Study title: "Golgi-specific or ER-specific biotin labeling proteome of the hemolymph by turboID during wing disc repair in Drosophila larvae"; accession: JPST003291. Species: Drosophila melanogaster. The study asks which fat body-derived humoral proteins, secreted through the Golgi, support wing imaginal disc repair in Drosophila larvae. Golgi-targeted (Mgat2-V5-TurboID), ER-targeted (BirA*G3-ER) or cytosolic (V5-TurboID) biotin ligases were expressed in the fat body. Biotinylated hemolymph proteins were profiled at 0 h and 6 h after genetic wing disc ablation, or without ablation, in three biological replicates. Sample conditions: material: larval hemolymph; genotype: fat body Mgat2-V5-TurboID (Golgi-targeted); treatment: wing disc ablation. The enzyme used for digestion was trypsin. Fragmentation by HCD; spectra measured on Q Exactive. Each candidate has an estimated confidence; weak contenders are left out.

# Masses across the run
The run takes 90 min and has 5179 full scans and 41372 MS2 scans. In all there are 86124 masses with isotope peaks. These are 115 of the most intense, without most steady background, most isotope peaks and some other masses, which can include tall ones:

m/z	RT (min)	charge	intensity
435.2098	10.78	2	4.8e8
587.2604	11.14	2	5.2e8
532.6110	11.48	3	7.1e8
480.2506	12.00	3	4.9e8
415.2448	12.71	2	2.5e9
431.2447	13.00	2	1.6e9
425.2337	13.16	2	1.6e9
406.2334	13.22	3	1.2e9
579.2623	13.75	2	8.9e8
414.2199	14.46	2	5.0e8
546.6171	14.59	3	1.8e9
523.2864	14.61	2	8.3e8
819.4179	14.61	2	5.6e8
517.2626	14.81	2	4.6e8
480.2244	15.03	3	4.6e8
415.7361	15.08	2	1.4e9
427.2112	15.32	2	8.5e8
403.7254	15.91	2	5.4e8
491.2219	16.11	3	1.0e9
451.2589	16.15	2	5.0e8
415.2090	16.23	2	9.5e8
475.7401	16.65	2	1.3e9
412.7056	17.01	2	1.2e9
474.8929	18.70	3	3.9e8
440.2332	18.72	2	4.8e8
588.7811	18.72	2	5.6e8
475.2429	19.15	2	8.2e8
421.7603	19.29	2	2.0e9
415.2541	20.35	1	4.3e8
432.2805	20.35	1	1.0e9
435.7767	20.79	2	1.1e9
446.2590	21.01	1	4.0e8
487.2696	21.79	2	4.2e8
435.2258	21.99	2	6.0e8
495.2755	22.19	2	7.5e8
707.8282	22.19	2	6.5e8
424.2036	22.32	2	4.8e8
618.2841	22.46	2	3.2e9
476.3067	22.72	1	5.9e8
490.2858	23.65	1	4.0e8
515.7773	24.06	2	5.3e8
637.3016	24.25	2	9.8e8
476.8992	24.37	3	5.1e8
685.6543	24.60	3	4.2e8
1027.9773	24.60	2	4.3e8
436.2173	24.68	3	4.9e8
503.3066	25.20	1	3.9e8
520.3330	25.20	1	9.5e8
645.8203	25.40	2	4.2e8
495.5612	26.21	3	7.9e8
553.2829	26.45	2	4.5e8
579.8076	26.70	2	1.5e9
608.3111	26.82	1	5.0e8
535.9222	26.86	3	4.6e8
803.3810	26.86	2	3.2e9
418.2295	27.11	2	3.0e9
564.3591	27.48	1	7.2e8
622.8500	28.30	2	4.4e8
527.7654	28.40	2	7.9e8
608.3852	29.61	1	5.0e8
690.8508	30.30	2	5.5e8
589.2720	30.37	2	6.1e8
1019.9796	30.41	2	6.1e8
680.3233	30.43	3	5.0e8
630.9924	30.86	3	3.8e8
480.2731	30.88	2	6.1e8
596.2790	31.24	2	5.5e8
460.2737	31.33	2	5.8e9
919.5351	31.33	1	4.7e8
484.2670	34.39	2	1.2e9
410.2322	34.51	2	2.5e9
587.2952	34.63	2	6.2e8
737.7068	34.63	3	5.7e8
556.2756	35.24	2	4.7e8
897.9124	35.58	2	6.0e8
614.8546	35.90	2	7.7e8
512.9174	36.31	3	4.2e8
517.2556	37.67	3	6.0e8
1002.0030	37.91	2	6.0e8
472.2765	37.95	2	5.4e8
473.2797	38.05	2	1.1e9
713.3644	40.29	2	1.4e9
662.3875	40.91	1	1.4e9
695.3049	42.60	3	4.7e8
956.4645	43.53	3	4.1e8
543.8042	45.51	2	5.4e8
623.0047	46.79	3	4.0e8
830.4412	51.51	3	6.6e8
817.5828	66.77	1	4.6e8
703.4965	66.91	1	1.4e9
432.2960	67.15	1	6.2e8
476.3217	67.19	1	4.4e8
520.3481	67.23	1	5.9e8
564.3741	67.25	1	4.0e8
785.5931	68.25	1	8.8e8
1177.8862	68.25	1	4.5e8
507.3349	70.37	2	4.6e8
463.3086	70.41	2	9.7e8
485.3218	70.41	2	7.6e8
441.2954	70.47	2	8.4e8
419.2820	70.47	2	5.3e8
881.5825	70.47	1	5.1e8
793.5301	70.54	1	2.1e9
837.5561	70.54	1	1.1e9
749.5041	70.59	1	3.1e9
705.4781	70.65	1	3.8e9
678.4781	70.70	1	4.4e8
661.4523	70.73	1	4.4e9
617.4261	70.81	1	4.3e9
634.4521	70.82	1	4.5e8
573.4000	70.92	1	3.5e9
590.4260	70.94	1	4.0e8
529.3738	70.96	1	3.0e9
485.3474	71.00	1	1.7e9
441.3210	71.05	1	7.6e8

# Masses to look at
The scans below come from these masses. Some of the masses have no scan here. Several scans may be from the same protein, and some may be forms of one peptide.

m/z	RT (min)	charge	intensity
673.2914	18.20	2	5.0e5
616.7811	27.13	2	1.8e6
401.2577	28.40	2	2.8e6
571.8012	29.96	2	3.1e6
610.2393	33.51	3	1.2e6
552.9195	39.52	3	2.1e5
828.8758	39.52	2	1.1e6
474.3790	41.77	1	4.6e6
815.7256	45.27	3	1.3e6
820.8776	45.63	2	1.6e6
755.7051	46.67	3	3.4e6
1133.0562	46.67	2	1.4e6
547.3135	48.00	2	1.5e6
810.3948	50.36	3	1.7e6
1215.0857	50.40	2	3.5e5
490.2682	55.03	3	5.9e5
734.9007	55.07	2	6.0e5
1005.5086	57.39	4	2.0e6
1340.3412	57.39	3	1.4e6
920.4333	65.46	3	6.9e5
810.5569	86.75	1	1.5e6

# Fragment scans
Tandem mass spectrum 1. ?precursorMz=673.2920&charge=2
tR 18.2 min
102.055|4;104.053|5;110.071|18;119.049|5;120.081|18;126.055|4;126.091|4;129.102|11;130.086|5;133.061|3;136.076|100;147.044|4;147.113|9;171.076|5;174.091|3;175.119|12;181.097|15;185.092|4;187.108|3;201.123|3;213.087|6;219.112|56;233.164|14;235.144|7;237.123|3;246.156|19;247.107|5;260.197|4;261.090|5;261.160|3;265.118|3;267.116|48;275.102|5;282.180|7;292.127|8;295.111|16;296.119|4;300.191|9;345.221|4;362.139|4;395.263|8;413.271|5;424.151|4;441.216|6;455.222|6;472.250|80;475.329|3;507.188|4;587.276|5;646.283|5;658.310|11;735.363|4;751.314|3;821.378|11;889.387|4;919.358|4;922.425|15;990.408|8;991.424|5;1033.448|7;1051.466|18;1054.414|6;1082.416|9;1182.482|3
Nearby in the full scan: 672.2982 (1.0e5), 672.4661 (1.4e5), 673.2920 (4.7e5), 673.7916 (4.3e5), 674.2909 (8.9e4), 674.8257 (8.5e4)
Candidates, best first:
1) YMETYADPEAR (confident)
Annotated peaks:
  102.055 imm(E)
  104.053 imm(M)
  136.076 imm(Y)
  175.119 y1
  185.092 int(DP-CO)
  213.087 int(DP)
  237.123 int(TY-CO)
  246.156 y2
  247.107 int(TY-H2O)
  261.090 int(ME)
  265.118 int(TY)
  267.116 a2
  295.111 b2
  362.139 int(MET)
  424.151 b3
  455.222 y4-NH3
  472.250 y4
  507.188 b4-H2O
  587.276 y5
  658.310 y6
  821.378 y7
  922.425 y8
  1033.448 y9-H2O
  1051.466 y9
  1082.416 b9-H2O

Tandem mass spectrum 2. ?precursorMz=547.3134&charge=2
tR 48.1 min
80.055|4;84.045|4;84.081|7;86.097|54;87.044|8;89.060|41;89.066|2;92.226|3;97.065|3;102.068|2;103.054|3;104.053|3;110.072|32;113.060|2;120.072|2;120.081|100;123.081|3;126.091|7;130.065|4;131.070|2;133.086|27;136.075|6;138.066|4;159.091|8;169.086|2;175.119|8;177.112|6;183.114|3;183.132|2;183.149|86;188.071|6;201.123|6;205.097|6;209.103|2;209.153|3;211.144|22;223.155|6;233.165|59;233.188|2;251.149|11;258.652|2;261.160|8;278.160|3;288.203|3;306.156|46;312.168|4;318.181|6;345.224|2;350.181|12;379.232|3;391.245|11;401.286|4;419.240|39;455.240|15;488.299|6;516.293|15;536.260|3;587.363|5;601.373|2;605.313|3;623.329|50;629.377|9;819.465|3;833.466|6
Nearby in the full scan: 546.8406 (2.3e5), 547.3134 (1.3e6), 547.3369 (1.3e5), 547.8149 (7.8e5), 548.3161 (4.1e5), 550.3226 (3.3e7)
Candidates, best first:
1) FLPIPAHIW (possible)
Annotated peaks:
  86.097 imm(L/I)
  110.072 imm(H)
  120.081 imm(F)
  159.091 imm(W)
  183.149 int(LP-CO)
  205.097 y1
  209.103 int(AH)
  211.144 int(LP)
  223.155 int(HI-CO)
  233.165 a2
  251.149 int(HI)
  261.160 b2
  306.156 int(PAH)
  312.168 y5 2+
  318.181 y2
  379.232 int(PIPA)
  419.240 int(IPAH)
  455.240 y3
  516.293 int(PIPAH)
  623.329 y5
  629.377 int(PIPAHI)
  833.466 y7

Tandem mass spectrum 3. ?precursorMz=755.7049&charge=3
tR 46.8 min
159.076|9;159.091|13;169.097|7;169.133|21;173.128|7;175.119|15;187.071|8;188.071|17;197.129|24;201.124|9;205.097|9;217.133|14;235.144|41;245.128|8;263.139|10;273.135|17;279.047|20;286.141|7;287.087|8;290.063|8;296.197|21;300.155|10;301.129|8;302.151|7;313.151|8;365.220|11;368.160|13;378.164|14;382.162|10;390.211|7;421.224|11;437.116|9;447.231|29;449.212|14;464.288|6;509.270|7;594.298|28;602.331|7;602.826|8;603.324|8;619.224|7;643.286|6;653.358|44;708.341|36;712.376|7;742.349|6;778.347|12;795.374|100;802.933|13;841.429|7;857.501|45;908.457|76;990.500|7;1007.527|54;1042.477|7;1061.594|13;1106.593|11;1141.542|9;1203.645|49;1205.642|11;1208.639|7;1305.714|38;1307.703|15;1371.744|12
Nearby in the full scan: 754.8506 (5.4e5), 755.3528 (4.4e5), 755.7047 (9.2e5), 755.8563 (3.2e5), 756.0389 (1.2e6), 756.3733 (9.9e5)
Candidates, best first:
1) GTC[+45.9877]ELSIGSPAPVVISNFGSQR (probable)
Annotated peaks:
  159.076 b2
  169.097 int(PA)
  169.133 int(PV-CO)
  173.128 int(LS-CO)
  175.119 y1
  197.129 int(PV)
  201.124 int(LS)
  205.097 int(FG)
  279.047 int(C[+45.9877]E)
  290.063 b3-H2O
  296.197 int(PVV)
  313.151 int(GSPA)
  365.220 int(PAPV)
  390.211 y3
  437.116 b4
  447.231 y4
  464.288 int(PAPVV)
  594.298 y5
  602.331 y11 2+
  619.224 b6-H2O
  708.341 y6
  778.347 y7-NH3
  795.374 y7
  908.457 y8
  990.500 y9-NH3
  1007.527 y9
  1106.593 y10
  1203.645 y11
  1371.744 y13

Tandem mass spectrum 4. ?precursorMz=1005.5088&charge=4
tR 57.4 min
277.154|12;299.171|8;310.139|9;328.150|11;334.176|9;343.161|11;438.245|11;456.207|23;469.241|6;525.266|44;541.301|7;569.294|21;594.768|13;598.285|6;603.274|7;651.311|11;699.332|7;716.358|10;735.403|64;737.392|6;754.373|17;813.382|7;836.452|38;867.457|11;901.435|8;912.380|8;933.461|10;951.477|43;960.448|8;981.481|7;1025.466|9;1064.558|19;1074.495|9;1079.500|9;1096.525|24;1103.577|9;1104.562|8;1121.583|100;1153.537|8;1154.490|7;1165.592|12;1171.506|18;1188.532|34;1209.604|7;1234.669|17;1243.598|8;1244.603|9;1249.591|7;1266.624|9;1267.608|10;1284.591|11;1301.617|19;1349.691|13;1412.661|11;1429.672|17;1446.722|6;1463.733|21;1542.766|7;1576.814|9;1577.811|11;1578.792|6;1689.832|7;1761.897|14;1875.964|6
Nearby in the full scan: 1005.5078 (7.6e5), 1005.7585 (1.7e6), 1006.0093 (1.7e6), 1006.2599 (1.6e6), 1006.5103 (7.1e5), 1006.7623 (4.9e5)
Candidates, best first:
1) YIGYTTNFNNIQIFPETQLGQLNDIGLDTPISYQK (confident)
Annotated peaks:
  277.154 b2
  299.171 int(QLG)
  310.139 int(PET-H2O)
  328.150 int(PET)
  334.176 b3
  343.161 int(LND)
  456.207 int(PETQ)
  525.266 y4
  569.294 int(PETQL)
  598.285 b5
  699.332 b6
  735.403 y6
  813.382 b7
  836.452 y7
  933.461 y8-H2O
  951.477 y8
  960.448 b8
  1064.558 y9
  1074.495 b9
  1103.577 y10-H2O
  1104.562 y10-NH3
  1121.583 y10
  1165.592 y21 2+
  1171.506 b10-NH3
  1188.532 b10
  1234.669 y11
  1284.591 b11-NH3
  1301.617 b11
  1349.691 y12
  1412.661 b12-NH3
  1429.672 b12
  1446.722 y13-NH3
  1463.733 y13
  1542.766 b13
  1576.814 y14
  1577.811 y14 M+1
  1689.832 b14
  1761.897 y16

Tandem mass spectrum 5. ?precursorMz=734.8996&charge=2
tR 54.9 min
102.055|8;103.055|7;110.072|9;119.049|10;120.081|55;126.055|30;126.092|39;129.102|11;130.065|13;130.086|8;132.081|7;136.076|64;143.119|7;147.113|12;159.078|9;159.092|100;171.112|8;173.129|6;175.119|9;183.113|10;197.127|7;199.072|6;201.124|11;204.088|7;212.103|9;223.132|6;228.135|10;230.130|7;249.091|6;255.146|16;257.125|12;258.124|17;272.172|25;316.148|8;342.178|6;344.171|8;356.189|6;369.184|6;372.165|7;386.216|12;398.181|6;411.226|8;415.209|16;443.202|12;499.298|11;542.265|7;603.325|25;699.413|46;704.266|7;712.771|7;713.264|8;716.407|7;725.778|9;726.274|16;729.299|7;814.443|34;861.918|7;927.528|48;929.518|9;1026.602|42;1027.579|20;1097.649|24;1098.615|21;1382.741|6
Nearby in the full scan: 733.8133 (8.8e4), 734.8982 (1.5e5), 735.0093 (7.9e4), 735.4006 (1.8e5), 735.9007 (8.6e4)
Candidates, best first:
1) GGAWAVLDSLINPR (confident)
Annotated peaks:
  159.092 imm(W)
  175.119 y1
  255.146 y2-NH3
  272.172 y2
  316.148 int(LDS)
  344.171 a4
  369.184 y3-NH3
  372.165 b4
  386.216 y3
  415.209 a5
  443.202 b5
  499.298 y4
  542.265 b6
  699.413 y6
  814.443 y7
  927.528 y8
  1026.602 y9

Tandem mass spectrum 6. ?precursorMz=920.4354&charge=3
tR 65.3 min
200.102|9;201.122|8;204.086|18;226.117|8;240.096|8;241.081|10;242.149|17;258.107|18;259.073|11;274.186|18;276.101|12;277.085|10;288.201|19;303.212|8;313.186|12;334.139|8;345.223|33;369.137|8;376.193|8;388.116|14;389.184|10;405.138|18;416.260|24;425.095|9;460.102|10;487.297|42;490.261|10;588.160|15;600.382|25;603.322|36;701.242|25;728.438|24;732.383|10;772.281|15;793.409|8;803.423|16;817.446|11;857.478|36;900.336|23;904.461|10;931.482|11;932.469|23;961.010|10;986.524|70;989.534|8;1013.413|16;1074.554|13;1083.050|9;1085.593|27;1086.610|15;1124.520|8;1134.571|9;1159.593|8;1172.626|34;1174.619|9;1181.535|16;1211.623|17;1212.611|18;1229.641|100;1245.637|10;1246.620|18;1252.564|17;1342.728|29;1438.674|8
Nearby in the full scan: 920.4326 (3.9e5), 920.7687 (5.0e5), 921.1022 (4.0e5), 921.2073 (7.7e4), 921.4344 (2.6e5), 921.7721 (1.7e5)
Candidates, best first:
1) YC[+45.9877]M[+15.9949]QLAQIQEM[+15.9949]IGSVEEQLAQLR (probable)
Annotated peaks:
  200.102 int(AQ)
  240.096 int(QE-H2O)
  242.149 int(QL)
  258.107 int(QE)
  259.073 int(EM[+15.9949]-H2O)
  276.101 int(M[+15.9949]Q)
  277.085 int(EM[+15.9949])
  288.201 y2
  313.186 int(QLA)
  389.184 int(M[+15.9949]QL)
  416.260 y3
  425.095 int(C[+45.9877]M[+15.9949]Q)
  460.102 b3
  487.297 y4
  588.160 b4
  600.382 y5
  701.242 b5
  728.438 y6
  772.281 b6
  857.478 y7
  900.336 b7
  986.524 y8
  1013.413 b8
  1085.593 y9
  1172.626 y10
  1211.623 y11-H2O
  1212.611 y11-NH3
  1229.641 y11
  1342.728 y12

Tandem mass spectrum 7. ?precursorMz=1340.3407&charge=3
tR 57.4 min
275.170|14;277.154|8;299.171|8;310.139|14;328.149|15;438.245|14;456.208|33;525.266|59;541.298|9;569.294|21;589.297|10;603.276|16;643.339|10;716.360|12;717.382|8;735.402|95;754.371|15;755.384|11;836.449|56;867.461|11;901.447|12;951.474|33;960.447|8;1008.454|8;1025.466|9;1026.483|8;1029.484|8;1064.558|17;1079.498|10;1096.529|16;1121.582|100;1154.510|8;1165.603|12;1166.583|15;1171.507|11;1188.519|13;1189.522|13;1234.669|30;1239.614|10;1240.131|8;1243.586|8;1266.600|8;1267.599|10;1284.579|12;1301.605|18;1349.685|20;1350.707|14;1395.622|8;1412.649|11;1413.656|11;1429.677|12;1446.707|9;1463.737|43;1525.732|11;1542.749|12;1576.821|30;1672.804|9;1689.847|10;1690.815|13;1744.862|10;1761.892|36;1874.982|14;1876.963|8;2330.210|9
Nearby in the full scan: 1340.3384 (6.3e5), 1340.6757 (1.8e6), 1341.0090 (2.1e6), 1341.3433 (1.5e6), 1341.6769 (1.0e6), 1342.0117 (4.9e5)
Same neutral mass as scan 4, at another charge and at about the same time. Recurring here: that scan's y9, y10, y11, y12, y13, y14, y16 and y21 2+.
Candidates, best first:
1) YIGYTTNFNNIQIFPETQLGQLNDIGLDTPISYQK (confident)
Annotated peaks:
  275.170 y2
  277.154 b2
  299.171 int(QLG)
  310.139 int(PET-H2O)
  328.149 int(PET)
  456.208 int(PETQ)
  525.266 y4
  569.294 int(PETQL)
  589.297 int(PISYQ)
  717.382 y6-H2O
  735.402 y6
  836.449 y7
  951.474 y8
  960.447 b8
  1064.558 y9
  1121.582 y10
  1165.603 y21 2+
  1171.507 b10-NH3
  1188.519 b10
  1189.522 b10 M+1
  1234.669 y11
  1284.579 b11-NH3
  1301.605 b11
  1349.685 y12
  1350.707 y24-H2O 2+
  1412.649 b12-NH3
  1413.656 b12-NH3 M+1
  1429.677 b12
  1446.707 y13-NH3
  1463.737 y13
  1525.732 b13-NH3
  1542.749 b13
  1576.821 y14
  1672.804 b14-NH3
  1689.847 b14
  1744.862 y16-NH3
  1761.892 y16
  1874.982 y17
  2330.210 y21

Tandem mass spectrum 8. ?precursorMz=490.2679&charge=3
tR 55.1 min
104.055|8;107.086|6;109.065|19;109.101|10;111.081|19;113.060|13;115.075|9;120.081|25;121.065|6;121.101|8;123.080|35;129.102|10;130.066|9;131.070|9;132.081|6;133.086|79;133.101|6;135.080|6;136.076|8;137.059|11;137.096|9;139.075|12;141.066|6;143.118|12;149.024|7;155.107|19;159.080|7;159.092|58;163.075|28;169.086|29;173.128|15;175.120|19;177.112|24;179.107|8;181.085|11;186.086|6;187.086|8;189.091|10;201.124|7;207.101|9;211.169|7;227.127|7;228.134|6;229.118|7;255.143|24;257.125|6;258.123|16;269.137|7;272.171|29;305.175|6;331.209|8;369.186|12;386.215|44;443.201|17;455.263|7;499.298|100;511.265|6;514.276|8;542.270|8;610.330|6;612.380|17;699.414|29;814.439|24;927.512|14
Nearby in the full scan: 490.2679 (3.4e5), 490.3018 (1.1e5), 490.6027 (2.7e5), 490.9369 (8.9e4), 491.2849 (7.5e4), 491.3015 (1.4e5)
The same neutral mass as scan 5, at another charge and at about the same time. Shared peaks include scan 5's b6, y1, y2, y3, y4, y6, y7 and y8.
Candidates, best first:
1) GGAWAVLDSLINPR (confident)
Annotated peaks:
  159.092 imm(W)
  173.128 int(SL-CO)
  175.120 y1
  186.086 b3
  201.124 int(SL)
  228.134 int(IN)
  229.118 int(LD)
  255.143 y2-NH3
  258.123 int(AW)
  272.171 y2
  369.186 y3-NH3
  386.215 y3
  443.201 b5
  455.263 y8-H2O 2+
  499.298 y4
  514.276 a6
  542.270 b6
  612.380 y5
  699.414 y6
  814.439 y7
  927.512 y8

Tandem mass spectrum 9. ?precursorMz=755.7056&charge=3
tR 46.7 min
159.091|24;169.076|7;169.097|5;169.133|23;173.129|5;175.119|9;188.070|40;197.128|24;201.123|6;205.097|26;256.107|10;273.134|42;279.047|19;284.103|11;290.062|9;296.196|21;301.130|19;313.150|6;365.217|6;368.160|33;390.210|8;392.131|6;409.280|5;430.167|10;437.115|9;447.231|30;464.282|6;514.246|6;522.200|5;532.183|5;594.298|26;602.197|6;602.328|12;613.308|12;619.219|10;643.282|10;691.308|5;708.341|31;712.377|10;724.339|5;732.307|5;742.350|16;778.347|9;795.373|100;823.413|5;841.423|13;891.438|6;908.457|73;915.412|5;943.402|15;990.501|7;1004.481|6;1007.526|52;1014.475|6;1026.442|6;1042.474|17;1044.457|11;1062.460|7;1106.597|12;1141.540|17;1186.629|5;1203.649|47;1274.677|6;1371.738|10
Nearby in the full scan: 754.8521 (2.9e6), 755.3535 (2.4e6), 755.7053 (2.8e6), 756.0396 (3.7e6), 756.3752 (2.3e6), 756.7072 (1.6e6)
Same precursor as scan 3 and at about the same time. Recurring here: that scan's y6, y7, y8, y9, y10, y11, y11 2+ and y13.
Candidates, best first:
1) GTC[+45.9877]ELSIGSPAPVVISNFGSQR (probable)
Annotated peaks:
  169.097 int(PA)
  169.133 int(PV-CO)
  173.129 int(LS-CO)
  175.119 y1
  197.128 int(PV)
  201.123 int(LS)
  205.097 int(FG)
  279.047 int(C[+45.9877]E)
  290.062 b3-H2O
  296.196 int(PVV)
  313.150 int(GSPA)
  365.217 int(PAPV)
  390.210 y3
  392.131 int(C[+45.9877]EL)
  409.280 int(PVVI)
  437.115 b4
  447.231 y4
  532.183 b5-H2O
  594.298 y5
  602.328 y11 2+
  619.219 b6-H2O
  708.341 y6
  732.307 b7-H2O
  778.347 y7-NH3
  795.373 y7
  891.438 y8-NH3
  908.457 y8
  990.501 y9-NH3
  1007.526 y9
  1044.457 b11-H2O
  1062.460 b11
  1106.597 y10
  1186.629 y11-NH3
  1203.649 y11
  1274.677 y12
  1371.738 y13

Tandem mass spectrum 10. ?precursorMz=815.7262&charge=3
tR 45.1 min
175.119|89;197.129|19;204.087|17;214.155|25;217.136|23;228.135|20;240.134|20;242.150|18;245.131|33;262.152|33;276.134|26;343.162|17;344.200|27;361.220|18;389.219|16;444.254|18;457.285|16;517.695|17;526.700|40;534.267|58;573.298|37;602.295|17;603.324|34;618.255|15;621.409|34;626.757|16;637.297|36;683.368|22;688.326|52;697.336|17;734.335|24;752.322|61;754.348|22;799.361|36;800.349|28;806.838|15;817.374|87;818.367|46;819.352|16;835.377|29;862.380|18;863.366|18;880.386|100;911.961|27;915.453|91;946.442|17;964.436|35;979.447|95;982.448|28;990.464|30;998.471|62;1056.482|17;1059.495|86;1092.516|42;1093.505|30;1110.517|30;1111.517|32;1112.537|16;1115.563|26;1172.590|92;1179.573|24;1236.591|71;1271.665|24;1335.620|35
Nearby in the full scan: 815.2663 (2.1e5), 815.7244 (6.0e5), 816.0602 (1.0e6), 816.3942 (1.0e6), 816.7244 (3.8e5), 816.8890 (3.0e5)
Candidates, best first:
1) QLFTEDTFQVGSLVQDEM(+15.99)VSR (confident)
Annotated peaks:
  175.119 y1
  214.155 a2
  228.135 int(QV)
  242.150 b2
  262.152 y2
  276.134 int(FQ)
  343.162 int(VQD)
  361.220 y3
  389.219 b3
  444.254 y4-CH4SO
  573.298 y5-CH4SO
  637.297 y5
  688.326 y6-CH4SO
  734.335 b6
  752.322 y6
  817.374 b7-H2O
  818.367 b7-NH3
  835.377 b7
  862.380 y7-H2O
  863.366 y7-NH3
  880.386 y7
  915.453 y8-CH4SO
  964.436 b8-H2O
  979.447 y8
  982.448 b8
  1092.516 y9
  1093.505 b9-NH3
  1110.517 b9
  1111.517 b9 M+1
  1115.563 y10-CH4SO
  1172.590 y11-CH4SO
  1179.573 y10
  1236.591 y11
  1271.665 y12-CH4SO
  1335.620 b12-H2O

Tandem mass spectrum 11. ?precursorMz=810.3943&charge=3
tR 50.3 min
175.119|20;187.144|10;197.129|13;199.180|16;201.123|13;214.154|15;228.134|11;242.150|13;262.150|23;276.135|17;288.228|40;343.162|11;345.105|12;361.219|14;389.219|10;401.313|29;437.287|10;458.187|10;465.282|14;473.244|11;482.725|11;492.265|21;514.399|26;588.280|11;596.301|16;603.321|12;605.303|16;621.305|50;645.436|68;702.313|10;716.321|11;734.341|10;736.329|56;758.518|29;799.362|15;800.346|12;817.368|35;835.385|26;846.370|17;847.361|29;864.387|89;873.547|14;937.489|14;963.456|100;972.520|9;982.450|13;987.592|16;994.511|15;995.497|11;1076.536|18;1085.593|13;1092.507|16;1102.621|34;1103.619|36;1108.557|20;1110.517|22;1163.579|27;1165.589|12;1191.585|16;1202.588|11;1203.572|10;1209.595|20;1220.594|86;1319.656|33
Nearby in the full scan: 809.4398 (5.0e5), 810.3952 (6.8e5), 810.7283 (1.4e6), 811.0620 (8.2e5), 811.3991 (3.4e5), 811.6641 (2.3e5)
Relative to scan 10, this peptide measures about 16.00 Da lighter. The peaks in common include scan 10's b3, b6, b7, b8, b9, y1, y2 and y3. Moved by the same mass: scan 10's y5 to 621.305, y6 to 736.329, y7 to 864.387, y8 to 963.456, y9 to 1076.536.
Candidates, best first:
1) QLFTEDTFQVGSLVQDEMVSR (confident)
Annotated peaks:
  175.119 y1
  201.123 int(SL)
  214.154 a2
  228.134 int(QV)
  242.150 b2
  262.150 y2
  276.135 int(FQ)
  343.162 int(VQD)
  361.219 y3
  389.219 b3
  473.244 b4-NH3
  492.265 y4
  621.305 y5
  716.321 b6-H2O
  734.341 b6
  736.329 y6
  817.368 b7-H2O
  835.385 b7
  846.370 y7-H2O
  847.361 y7-NH3
  864.387 y7
  963.456 y8
  982.450 b8
  1076.536 y9
  1092.507 b9-H2O
  1110.517 b9
  1163.579 y10
  1202.588 y11-H2O
  1203.572 y11-NH3
  1220.594 y11
  1319.656 y12

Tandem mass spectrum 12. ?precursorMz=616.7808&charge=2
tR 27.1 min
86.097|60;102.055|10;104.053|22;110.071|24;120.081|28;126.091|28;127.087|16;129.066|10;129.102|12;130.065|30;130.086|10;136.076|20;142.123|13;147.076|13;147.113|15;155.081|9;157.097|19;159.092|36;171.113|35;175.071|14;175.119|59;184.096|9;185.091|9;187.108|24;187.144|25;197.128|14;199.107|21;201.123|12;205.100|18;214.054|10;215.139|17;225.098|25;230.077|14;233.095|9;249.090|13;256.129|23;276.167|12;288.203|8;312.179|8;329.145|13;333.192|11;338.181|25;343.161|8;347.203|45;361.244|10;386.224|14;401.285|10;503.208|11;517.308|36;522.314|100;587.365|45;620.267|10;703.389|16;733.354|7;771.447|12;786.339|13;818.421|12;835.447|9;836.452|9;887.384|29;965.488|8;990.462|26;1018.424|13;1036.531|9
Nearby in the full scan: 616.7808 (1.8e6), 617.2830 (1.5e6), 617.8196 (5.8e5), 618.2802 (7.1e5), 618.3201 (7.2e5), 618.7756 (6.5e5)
Candidates, best first:
1) LTMTC[+45.9877]DPIHR (probable)
Annotated peaks:
  86.097 imm(L/I)
  104.053 imm(M)
  110.071 imm(H)
  175.119 y1
  187.144 a2
  197.128 b2-H2O
  215.139 b2
  312.179 y2
  522.314 y4
  786.339 y6
  887.384 y7
  1018.424 y8

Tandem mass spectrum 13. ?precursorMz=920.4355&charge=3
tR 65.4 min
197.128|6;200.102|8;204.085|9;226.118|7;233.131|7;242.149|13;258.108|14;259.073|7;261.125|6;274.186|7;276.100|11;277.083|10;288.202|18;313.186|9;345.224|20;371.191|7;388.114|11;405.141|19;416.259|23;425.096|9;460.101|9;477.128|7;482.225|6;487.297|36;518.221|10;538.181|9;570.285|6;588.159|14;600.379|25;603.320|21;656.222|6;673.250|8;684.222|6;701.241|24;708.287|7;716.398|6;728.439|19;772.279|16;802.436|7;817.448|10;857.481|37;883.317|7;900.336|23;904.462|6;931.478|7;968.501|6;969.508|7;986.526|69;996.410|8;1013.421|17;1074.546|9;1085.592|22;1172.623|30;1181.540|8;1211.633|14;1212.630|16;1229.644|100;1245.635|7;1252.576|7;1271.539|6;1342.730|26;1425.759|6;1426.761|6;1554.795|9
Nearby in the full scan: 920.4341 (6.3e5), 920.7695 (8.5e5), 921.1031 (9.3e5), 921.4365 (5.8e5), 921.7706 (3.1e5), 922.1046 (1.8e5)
The same precursor as scan 6 and at about the same time. The peaks in common include scan 6's y5, y6, y7, y8, y9, y10, y11 and y12.
Candidates, best first:
1) YC[+45.9877]M[+15.9949]QLAQIQEM[+15.9949]IGSVEEQLAQLR (probable)
Annotated peaks:
  200.102 int(AQ)
  233.131 int(M[+15.9949]I-CO)
  242.149 int(QL)
  258.108 int(QE)
  259.073 int(EM[+15.9949]-H2O)
  261.125 int(M[+15.9949]I)
  276.100 int(M[+15.9949]Q)
  277.083 int(EM[+15.9949])
  288.202 y2
  313.186 int(QLA)
  371.191 int(IQE)
  405.141 int(QEM[+15.9949])
  416.259 y3
  425.096 int(C[+45.9877]M[+15.9949]Q)
  460.101 b3
  487.297 y4
  538.181 int(C[+45.9877]M[+15.9949]QL)
  588.159 b4
  600.379 y5
  673.250 a5
  684.222 b5-NH3
  701.241 b5
  708.287 b6-CH4SO
  728.439 y6
  772.279 b6
  857.481 y7
  883.317 b7-NH3
  900.336 b7
  986.526 y8
  1013.421 b8
  1085.592 y9
  1172.623 y10
  1211.633 y11-H2O
  1212.630 y11-H2O M+1
  1229.644 y11
  1342.730 y12
  1425.759 y13-CH4SO
  1426.761 y13-CH4SO M+1

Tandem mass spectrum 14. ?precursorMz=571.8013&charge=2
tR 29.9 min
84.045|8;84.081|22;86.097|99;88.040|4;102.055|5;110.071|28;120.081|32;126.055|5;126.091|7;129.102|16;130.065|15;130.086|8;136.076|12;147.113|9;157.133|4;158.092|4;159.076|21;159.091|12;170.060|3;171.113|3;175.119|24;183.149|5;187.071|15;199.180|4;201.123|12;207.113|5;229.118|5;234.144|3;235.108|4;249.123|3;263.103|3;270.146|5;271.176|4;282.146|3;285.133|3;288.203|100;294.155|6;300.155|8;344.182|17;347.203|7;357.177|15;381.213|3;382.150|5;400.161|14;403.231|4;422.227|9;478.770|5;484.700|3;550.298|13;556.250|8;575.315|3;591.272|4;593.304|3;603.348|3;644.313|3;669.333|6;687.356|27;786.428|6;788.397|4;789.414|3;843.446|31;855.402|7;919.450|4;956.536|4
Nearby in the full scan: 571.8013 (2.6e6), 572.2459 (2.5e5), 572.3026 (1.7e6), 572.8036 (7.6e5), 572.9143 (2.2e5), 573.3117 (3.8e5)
Candidates, best first:
1) DAIGVHFDIR (confident)
Annotated peaks:
  86.097 imm(L/I)
  88.040 a1
  110.071 imm(H)
  120.081 imm(F)
  158.092 y1-NH3
  159.076 a2
  171.113 int(IG)
  175.119 y1
  187.071 b2
  201.123 int(DI-CO)
  229.118 int(DI)
  235.108 int(FD-CO)
  263.103 int(FD)
  271.176 y2-NH3
  282.146 b3-H2O
  285.133 int(HF)
  288.203 y2
  294.155 int(GVH)
  300.155 b3
  344.182 y5 2+
  357.177 b4
  400.161 int(HFD)
  403.231 y3
  422.227 y7 2+
  478.770 y8 2+
  550.298 y4
  593.304 b6
  687.356 y5
  786.428 y6
  843.446 y7
  855.402 b8
  956.536 y8

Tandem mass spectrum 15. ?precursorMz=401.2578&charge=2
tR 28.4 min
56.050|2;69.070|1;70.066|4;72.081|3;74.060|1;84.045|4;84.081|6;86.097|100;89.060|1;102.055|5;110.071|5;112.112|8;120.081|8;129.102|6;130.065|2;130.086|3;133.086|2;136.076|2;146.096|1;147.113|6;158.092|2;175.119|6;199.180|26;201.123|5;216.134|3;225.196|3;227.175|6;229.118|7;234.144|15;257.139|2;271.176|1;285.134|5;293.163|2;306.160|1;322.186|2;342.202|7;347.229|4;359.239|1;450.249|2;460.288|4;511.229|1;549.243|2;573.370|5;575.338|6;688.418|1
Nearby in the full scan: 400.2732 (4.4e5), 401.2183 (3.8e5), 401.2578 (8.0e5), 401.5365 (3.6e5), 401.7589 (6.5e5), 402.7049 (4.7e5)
Candidates, best first:
1) LIDISIK (possible)
2) ILLDVKT (unlikely)
Annotated peaks for the leading candidate:
  84.081 imm(K-NH3)
  86.097 imm(L/I)
  129.102 y1-H2O
  130.086 y1-NH3
  147.113 y1
  199.180 a2
  201.123 int(IS)
  227.175 b2
  229.118 int(ID)
  342.202 b3
  347.229 y3
  575.338 y5
  688.418 y6

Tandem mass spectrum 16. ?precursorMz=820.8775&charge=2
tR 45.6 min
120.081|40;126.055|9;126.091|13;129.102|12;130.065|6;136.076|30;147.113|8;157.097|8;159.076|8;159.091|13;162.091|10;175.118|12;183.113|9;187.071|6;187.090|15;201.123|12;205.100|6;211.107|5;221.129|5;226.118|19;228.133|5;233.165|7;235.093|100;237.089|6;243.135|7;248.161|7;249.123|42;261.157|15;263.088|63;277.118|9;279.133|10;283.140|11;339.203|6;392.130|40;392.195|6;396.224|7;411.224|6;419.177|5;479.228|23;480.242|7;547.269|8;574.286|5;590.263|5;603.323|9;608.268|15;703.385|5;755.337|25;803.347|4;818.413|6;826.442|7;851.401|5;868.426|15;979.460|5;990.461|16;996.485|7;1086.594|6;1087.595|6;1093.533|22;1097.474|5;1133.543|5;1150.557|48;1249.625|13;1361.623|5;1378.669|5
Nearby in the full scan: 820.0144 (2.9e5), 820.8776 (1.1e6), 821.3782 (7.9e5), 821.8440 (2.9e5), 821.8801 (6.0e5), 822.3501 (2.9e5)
Candidates, best first:
1) C[+45.9877]LEVGPQLFESMNK (probable)
Annotated peaks:
  120.081 imm(F)
  129.102 y1-H2O
  147.113 y1
  157.097 int(VG)
  226.118 int(PQ)
  235.093 a2
  243.135 int(LE)
  249.123 int(FE-CO)
  261.157 y2
  263.088 b2
  277.118 int(FE)
  283.140 int(GPQ)
  339.203 int(PQL)
  392.130 b3
  392.195 y3
  396.224 int(GPQL)
  479.228 y4
  547.269 y9 2+
  590.263 y5-H2O
  608.268 y5
  755.337 y6
  851.401 y7-NH3
  868.426 y7
  979.460 y8-NH3
  996.485 y8
  1093.533 y9
  1133.543 y10-NH3
  1150.557 y10
  1249.625 y11
  1361.623 y12-NH3
  1378.669 y12

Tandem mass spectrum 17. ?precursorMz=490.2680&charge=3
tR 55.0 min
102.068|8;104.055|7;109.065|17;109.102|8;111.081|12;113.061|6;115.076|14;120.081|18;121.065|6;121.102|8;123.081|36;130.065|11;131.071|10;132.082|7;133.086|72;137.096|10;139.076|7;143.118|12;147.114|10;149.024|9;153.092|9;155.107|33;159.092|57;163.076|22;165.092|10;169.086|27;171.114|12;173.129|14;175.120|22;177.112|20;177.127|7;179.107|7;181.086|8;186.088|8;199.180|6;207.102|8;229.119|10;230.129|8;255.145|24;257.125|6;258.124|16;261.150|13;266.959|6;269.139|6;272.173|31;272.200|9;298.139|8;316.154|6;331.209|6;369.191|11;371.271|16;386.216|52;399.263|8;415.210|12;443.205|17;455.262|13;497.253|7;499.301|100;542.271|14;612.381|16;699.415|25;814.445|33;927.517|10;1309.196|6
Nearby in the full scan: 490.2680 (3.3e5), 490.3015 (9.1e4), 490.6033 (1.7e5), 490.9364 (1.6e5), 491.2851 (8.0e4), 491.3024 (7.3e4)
The same precursor as scan 8 and at about the same time. Shared peaks include scan 8's b6, y1, y2, y3, y4, y5, y6 and y7.
Candidates, best first:
1) GGAWAVLDSLINPR (confident)
Annotated peaks:
  143.118 int(AV-CO)
  159.092 imm(W)
  171.114 int(AV)
  175.120 y1
  186.088 b3
  229.119 int(LD)
  230.129 int(AW-CO)
  255.145 y2-NH3
  258.124 int(AW)
  272.173 y2
  369.191 y3-NH3
  386.216 y3
  415.210 a5
  443.205 b5
  455.262 y8-H2O 2+
  499.301 y4
  542.271 b6
  612.381 y5
  699.415 y6
  814.445 y7

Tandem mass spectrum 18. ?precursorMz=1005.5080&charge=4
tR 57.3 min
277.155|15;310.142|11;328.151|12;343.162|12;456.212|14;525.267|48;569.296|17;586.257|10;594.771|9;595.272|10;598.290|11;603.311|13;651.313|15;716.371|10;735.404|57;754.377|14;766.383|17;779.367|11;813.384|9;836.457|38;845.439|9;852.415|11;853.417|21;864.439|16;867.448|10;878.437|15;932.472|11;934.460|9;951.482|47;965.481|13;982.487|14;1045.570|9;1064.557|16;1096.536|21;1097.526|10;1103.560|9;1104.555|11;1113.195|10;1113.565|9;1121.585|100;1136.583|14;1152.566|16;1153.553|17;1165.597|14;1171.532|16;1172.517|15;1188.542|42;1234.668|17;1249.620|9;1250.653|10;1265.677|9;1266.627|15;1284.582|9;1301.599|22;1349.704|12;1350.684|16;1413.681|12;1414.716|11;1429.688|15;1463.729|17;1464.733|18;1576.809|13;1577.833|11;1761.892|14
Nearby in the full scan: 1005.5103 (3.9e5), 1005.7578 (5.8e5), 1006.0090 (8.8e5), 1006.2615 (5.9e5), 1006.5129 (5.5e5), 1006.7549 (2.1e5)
Same neutral mass as scan 7, in a different charge state and at about the same time. The peaks in common include scan 7's y9, y10, y11, y12, y13, y14, y16 and y21 2+.
Candidates, best first:
1) YIGYTTNFNNIQIFPETQLGQLNDIGLDTPISYQK (confident)
Annotated peaks:
  277.155 b2
  310.142 int(PET-H2O)
  328.151 int(PET)
  343.162 int(LND)
  456.212 int(PETQ)
  525.267 y4
  569.296 int(PETQL)
  598.290 b5
  735.404 y6
  813.384 b7
  836.457 y7
  934.460 y8-NH3
  951.482 y8
  1064.557 y9
  1103.560 y10-H2O
  1104.555 y10-NH3
  1121.585 y10
  1165.597 y21 2+
  1188.542 b10
  1234.668 y11
  1284.582 b11-NH3
  1301.599 b11
  1349.704 y12
  1350.684 y24-H2O 2+
  1429.688 b12
  1463.729 y13
  1464.733 y26-NH3 2+
  1576.809 y14
  1761.892 y16

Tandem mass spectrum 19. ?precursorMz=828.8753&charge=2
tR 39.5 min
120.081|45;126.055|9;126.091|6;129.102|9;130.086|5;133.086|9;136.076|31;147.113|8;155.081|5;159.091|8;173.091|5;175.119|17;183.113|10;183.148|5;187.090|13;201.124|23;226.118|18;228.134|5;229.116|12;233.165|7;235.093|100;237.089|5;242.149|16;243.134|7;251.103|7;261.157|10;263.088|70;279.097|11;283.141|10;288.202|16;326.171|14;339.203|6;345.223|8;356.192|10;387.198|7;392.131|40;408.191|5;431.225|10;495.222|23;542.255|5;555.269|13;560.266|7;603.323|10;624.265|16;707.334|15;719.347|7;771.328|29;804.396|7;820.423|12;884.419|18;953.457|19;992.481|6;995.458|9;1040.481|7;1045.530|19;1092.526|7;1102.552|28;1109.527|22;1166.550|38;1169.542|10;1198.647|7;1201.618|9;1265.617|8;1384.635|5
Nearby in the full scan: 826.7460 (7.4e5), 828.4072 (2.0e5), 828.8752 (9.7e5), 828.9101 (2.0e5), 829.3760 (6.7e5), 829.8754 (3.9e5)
Compared with scan 16, the neutral mass is about 16.00 Da heavier. Shared peaks include scan 16's b2, b3, y1 and y2. Shifted by that mass: scan 16's y3 to 408.191, y4 to 495.222, y5 to 624.265, y6 to 771.328, y7 to 884.419.
Candidates, best first:
1) C[+45.9877]LEVGPQLFESM[+15.9949]NK (probable)
Annotated peaks:
  120.081 imm(F)
  129.102 y1-H2O
  130.086 y1-NH3
  147.113 y1
  155.081 int(GP)
  201.124 int(EV-CO)
  226.118 int(PQ)
  229.116 int(EV)
  235.093 a2
  242.149 int(QL)
  243.134 int(LE)
  261.157 y2
  263.088 b2
  283.141 int(GPQ)
  339.203 int(PQL)
  392.131 b3
  408.191 y3
  431.225 y4-CH4SO
  495.222 y4
  555.269 y9 2+
  560.266 y5-CH4SO
  624.265 y5
  707.334 y6-CH4SO
  771.328 y6
  820.423 y7-CH4SO
  884.419 y7
  995.458 y8-NH3
  1045.530 y9-CH4SO
  1102.552 y10-CH4SO
  1109.527 y9
  1166.550 y10
  1201.618 y11-CH4SO
  1265.617 y11

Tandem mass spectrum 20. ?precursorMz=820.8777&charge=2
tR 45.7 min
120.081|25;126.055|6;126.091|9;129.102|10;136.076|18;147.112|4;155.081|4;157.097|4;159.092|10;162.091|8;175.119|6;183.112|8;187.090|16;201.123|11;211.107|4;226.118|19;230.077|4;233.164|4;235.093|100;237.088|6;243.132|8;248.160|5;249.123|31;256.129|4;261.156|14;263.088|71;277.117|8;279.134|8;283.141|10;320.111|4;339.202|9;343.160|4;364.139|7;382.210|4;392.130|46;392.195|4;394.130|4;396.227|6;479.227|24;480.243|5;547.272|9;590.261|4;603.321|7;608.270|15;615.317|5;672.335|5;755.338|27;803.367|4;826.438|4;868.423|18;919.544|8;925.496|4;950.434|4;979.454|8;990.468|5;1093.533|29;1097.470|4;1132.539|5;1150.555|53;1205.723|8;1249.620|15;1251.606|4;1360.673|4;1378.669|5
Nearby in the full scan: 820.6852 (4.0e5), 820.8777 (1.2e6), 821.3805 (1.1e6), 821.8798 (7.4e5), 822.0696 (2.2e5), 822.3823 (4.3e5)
Same precursor as scan 16 and at about the same time. Recurring here: scan 16's y5, y6, y7, y9, y9 2+, y10, y11 and y12.
Candidates, best first:
1) C[+45.9877]LEVGPQLFESMNK (probable)
Annotated peaks:
  120.081 imm(F)
  129.102 y1-H2O
  147.112 y1
  155.081 int(GP)
  157.097 int(VG)
  226.118 int(PQ)
  235.093 a2
  243.132 int(LE)
  249.123 int(FE-CO)
  261.156 y2
  263.088 b2
  277.117 int(FE)
  283.141 int(GPQ)
  339.202 int(PQL)
  364.139 a3
  382.210 int(VGPQ)
  392.130 b3
  392.195 y3
  396.227 int(GPQL)
  479.227 y4
  547.272 y9 2+
  590.261 y5-H2O
  608.270 y5
  615.317 int(PQLFE)
  755.338 y6
  868.423 y7
  979.454 y8-NH3
  1093.533 y9
  1132.539 y10-H2O
  1150.555 y10
  1249.620 y11
  1378.669 y12

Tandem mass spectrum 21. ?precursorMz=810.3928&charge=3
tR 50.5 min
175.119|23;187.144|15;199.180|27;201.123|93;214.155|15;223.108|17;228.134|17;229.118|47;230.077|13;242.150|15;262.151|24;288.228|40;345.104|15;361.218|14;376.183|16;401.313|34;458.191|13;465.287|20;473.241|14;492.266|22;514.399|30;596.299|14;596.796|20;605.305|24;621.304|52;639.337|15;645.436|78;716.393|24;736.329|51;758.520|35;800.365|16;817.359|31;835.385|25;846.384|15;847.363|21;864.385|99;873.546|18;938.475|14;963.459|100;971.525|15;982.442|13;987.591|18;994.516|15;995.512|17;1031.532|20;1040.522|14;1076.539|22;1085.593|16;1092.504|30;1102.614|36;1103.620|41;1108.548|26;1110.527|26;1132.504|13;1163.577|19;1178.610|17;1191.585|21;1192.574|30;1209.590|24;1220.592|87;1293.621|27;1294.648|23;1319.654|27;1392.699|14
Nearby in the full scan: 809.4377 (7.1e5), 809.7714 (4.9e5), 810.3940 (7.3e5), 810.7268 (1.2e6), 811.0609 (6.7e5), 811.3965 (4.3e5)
Same precursor as scan 11 and at about the same time. Shared peaks include that scan's y5, y6, y7, y8, y9, y10, y11 and y12.
Candidates, best first:
1) QLFTEDTFQVGSLVQDEMVSR (confident)
Annotated peaks:
  175.119 y1
  201.123 int(SL)
  214.155 a2
  228.134 int(QV)
  242.150 b2
  262.151 y2
  361.218 y3
  473.241 b4-NH3
  492.266 y4
  621.304 y5
  736.329 y6
  835.385 b7
  846.384 y7-H2O
  847.363 y7-NH3
  864.385 y7
  963.459 y8
  982.442 b8
  1076.539 y9
  1092.504 b9-H2O
  1110.527 b9
  1163.577 y10
  1191.585 b10-H2O
  1209.590 b10
  1220.592 y11
  1319.654 y12

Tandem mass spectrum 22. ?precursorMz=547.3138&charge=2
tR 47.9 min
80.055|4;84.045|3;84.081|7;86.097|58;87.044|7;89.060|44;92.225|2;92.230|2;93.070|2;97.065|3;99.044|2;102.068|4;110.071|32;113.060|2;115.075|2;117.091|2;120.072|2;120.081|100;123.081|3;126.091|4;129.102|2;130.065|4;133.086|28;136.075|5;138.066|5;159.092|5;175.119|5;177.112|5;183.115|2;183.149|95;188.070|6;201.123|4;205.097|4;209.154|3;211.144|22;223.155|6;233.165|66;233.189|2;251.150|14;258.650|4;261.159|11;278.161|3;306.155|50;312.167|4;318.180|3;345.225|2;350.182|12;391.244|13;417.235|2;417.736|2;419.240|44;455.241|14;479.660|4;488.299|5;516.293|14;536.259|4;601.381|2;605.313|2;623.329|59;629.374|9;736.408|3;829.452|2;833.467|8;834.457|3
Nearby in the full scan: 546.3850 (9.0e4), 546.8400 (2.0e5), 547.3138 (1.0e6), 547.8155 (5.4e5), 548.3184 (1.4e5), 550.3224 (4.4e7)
Candidates, best first:
1) FLPIPAHIW (confident)
Annotated peaks:
  86.097 imm(L/I)
  110.071 imm(H)
  120.081 imm(F)
  159.092 imm(W)
  183.149 int(LP-CO)
  205.097 y1
  211.144 int(LP)
  223.155 int(HI-CO)
  233.165 a2
  251.150 int(HI)
  261.159 b2
  306.155 int(PAH)
  312.167 y5 2+
  318.180 y2
  417.235 y7 2+
  417.736 y7 2+ M+1
  419.240 int(IPAH)
  455.241 y3
  516.293 int(PIPAH)
  623.329 y5
  629.374 int(PIPAHI)
  736.408 y6
  833.467 y7

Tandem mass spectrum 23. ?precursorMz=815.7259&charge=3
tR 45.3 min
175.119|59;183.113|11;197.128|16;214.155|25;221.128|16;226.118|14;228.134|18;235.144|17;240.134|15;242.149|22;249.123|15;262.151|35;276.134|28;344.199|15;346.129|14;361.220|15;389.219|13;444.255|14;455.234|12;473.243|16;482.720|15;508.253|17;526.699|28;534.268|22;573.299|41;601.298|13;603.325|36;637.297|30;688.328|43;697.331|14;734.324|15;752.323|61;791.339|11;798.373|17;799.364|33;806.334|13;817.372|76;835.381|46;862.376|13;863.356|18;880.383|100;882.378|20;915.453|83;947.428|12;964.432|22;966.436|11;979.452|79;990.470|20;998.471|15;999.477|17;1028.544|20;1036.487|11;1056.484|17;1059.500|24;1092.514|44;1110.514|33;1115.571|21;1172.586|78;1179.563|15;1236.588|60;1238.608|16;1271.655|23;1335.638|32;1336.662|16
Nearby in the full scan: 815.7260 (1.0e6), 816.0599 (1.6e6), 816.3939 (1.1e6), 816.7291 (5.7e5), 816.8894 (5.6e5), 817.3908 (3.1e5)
The same precursor as scan 10 and at about the same time. Shared peaks include scan 10's y2, y3, y5, y6, y7, y8, y10 and y11.
Candidates, best first:
1) QLFTEDTFQVGSLVQDEM(+15.99)VSR (confident)
Annotated peaks:
  175.119 y1
  214.155 a2
  221.128 int(FT-CO)
  228.134 int(QV)
  242.149 b2
  249.123 int(FT)
  262.151 y2
  276.134 int(FQ)
  361.220 y3
  389.219 b3
  444.255 y4-CH4SO
  473.243 b4-NH3
  508.253 y4
  573.299 y5-CH4SO
  601.298 b5-H2O
  637.297 y5
  688.328 y6-CH4SO
  752.323 y6
  817.372 b7-H2O
  835.381 b7
  862.376 y7-H2O
  863.356 y7-NH3
  880.383 y7
  915.453 y8-CH4SO
  964.432 b8-H2O
  979.452 y8
  1110.514 b9
  1115.571 y10-CH4SO
  1172.586 y11-CH4SO
  1179.563 y10
  1236.588 y11
  1271.655 y12-CH4SO

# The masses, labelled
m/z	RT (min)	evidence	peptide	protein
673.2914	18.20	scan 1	YMETYADPEAR	Acc
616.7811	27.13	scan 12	LTMTC[+45.9877]DPIHR	GH20802p (Q9W3L4)
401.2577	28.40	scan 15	LIDISIK (only a guess)	-
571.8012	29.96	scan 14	DAIGVHFDIR	GH20802p (Q9W3L4)
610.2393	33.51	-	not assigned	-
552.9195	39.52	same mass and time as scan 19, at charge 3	C[+45.9877]LEVGPQLFESM[+15.9949]NK	GH20802p (Q9W3L4)
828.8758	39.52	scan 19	C[+45.9877]LEVGPQLFESM[+15.9949]NK	GH20802p (Q9W3L4)
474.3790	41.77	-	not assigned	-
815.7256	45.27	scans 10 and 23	QLFTEDTFQVGSLVQDEM(+15.99)VSR	GH20802p (Q9W3L4)
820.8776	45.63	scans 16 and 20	C[+45.9877]LEVGPQLFESMNK	GH20802p (Q9W3L4)
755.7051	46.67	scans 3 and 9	GTC[+45.9877]ELSIGSPAPVVISNFGSQR	GH20802p (Q9W3L4)
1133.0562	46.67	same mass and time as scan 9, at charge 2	GTC[+45.9877]ELSIGSPAPVVISNFGSQR	GH20802p (Q9W3L4)
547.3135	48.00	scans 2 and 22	FLPIPAHIW	GH20802p (Q9W3L4)
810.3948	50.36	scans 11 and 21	QLFTEDTFQVGSLVQDEMVSR	GH20802p (Q9W3L4)
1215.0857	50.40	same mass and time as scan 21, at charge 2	QLFTEDTFQVGSLVQDEMVSR	GH20802p (Q9W3L4)
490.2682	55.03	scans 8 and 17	GGAWAVLDSLINPR	Acc
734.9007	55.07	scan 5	GGAWAVLDSLINPR	Acc
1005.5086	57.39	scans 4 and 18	YIGYTTNFNNIQIFPETQLGQLNDIGLDTPISYQK	GH20802p (Q9W3L4)
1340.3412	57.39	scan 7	YIGYTTNFNNIQIFPETQLGQLNDIGLDTPISYQK	GH20802p (Q9W3L4)
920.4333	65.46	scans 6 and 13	YC[+45.9877]M[+15.9949]QLAQIQEM[+15.9949]IGSVEEQLAQLR	KRT14 of Homo sapiens (or a close relative), a contaminant
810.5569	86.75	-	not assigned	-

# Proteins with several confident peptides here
- Scans 1, 5, 8 and 17: 2 peptides of Acetyl-CoA carboxylase, isoform A (Acc, A1Z784). These scans cover residues 2221-2245 of its 2482 residues.
- Scans 3, 4, 7, 9, 10, 11, 12, 14, 16, 18, 19, 20, 21, 22 and 23: 7 peptides of GH20802p (Dmel\CG2233, Q9W3L4). These scans cover residues 23-44, 90-99, 114-127, 164-198, 218-238, 269-278 and 310-318 of its 414 residues. Scan 2 may belong here too.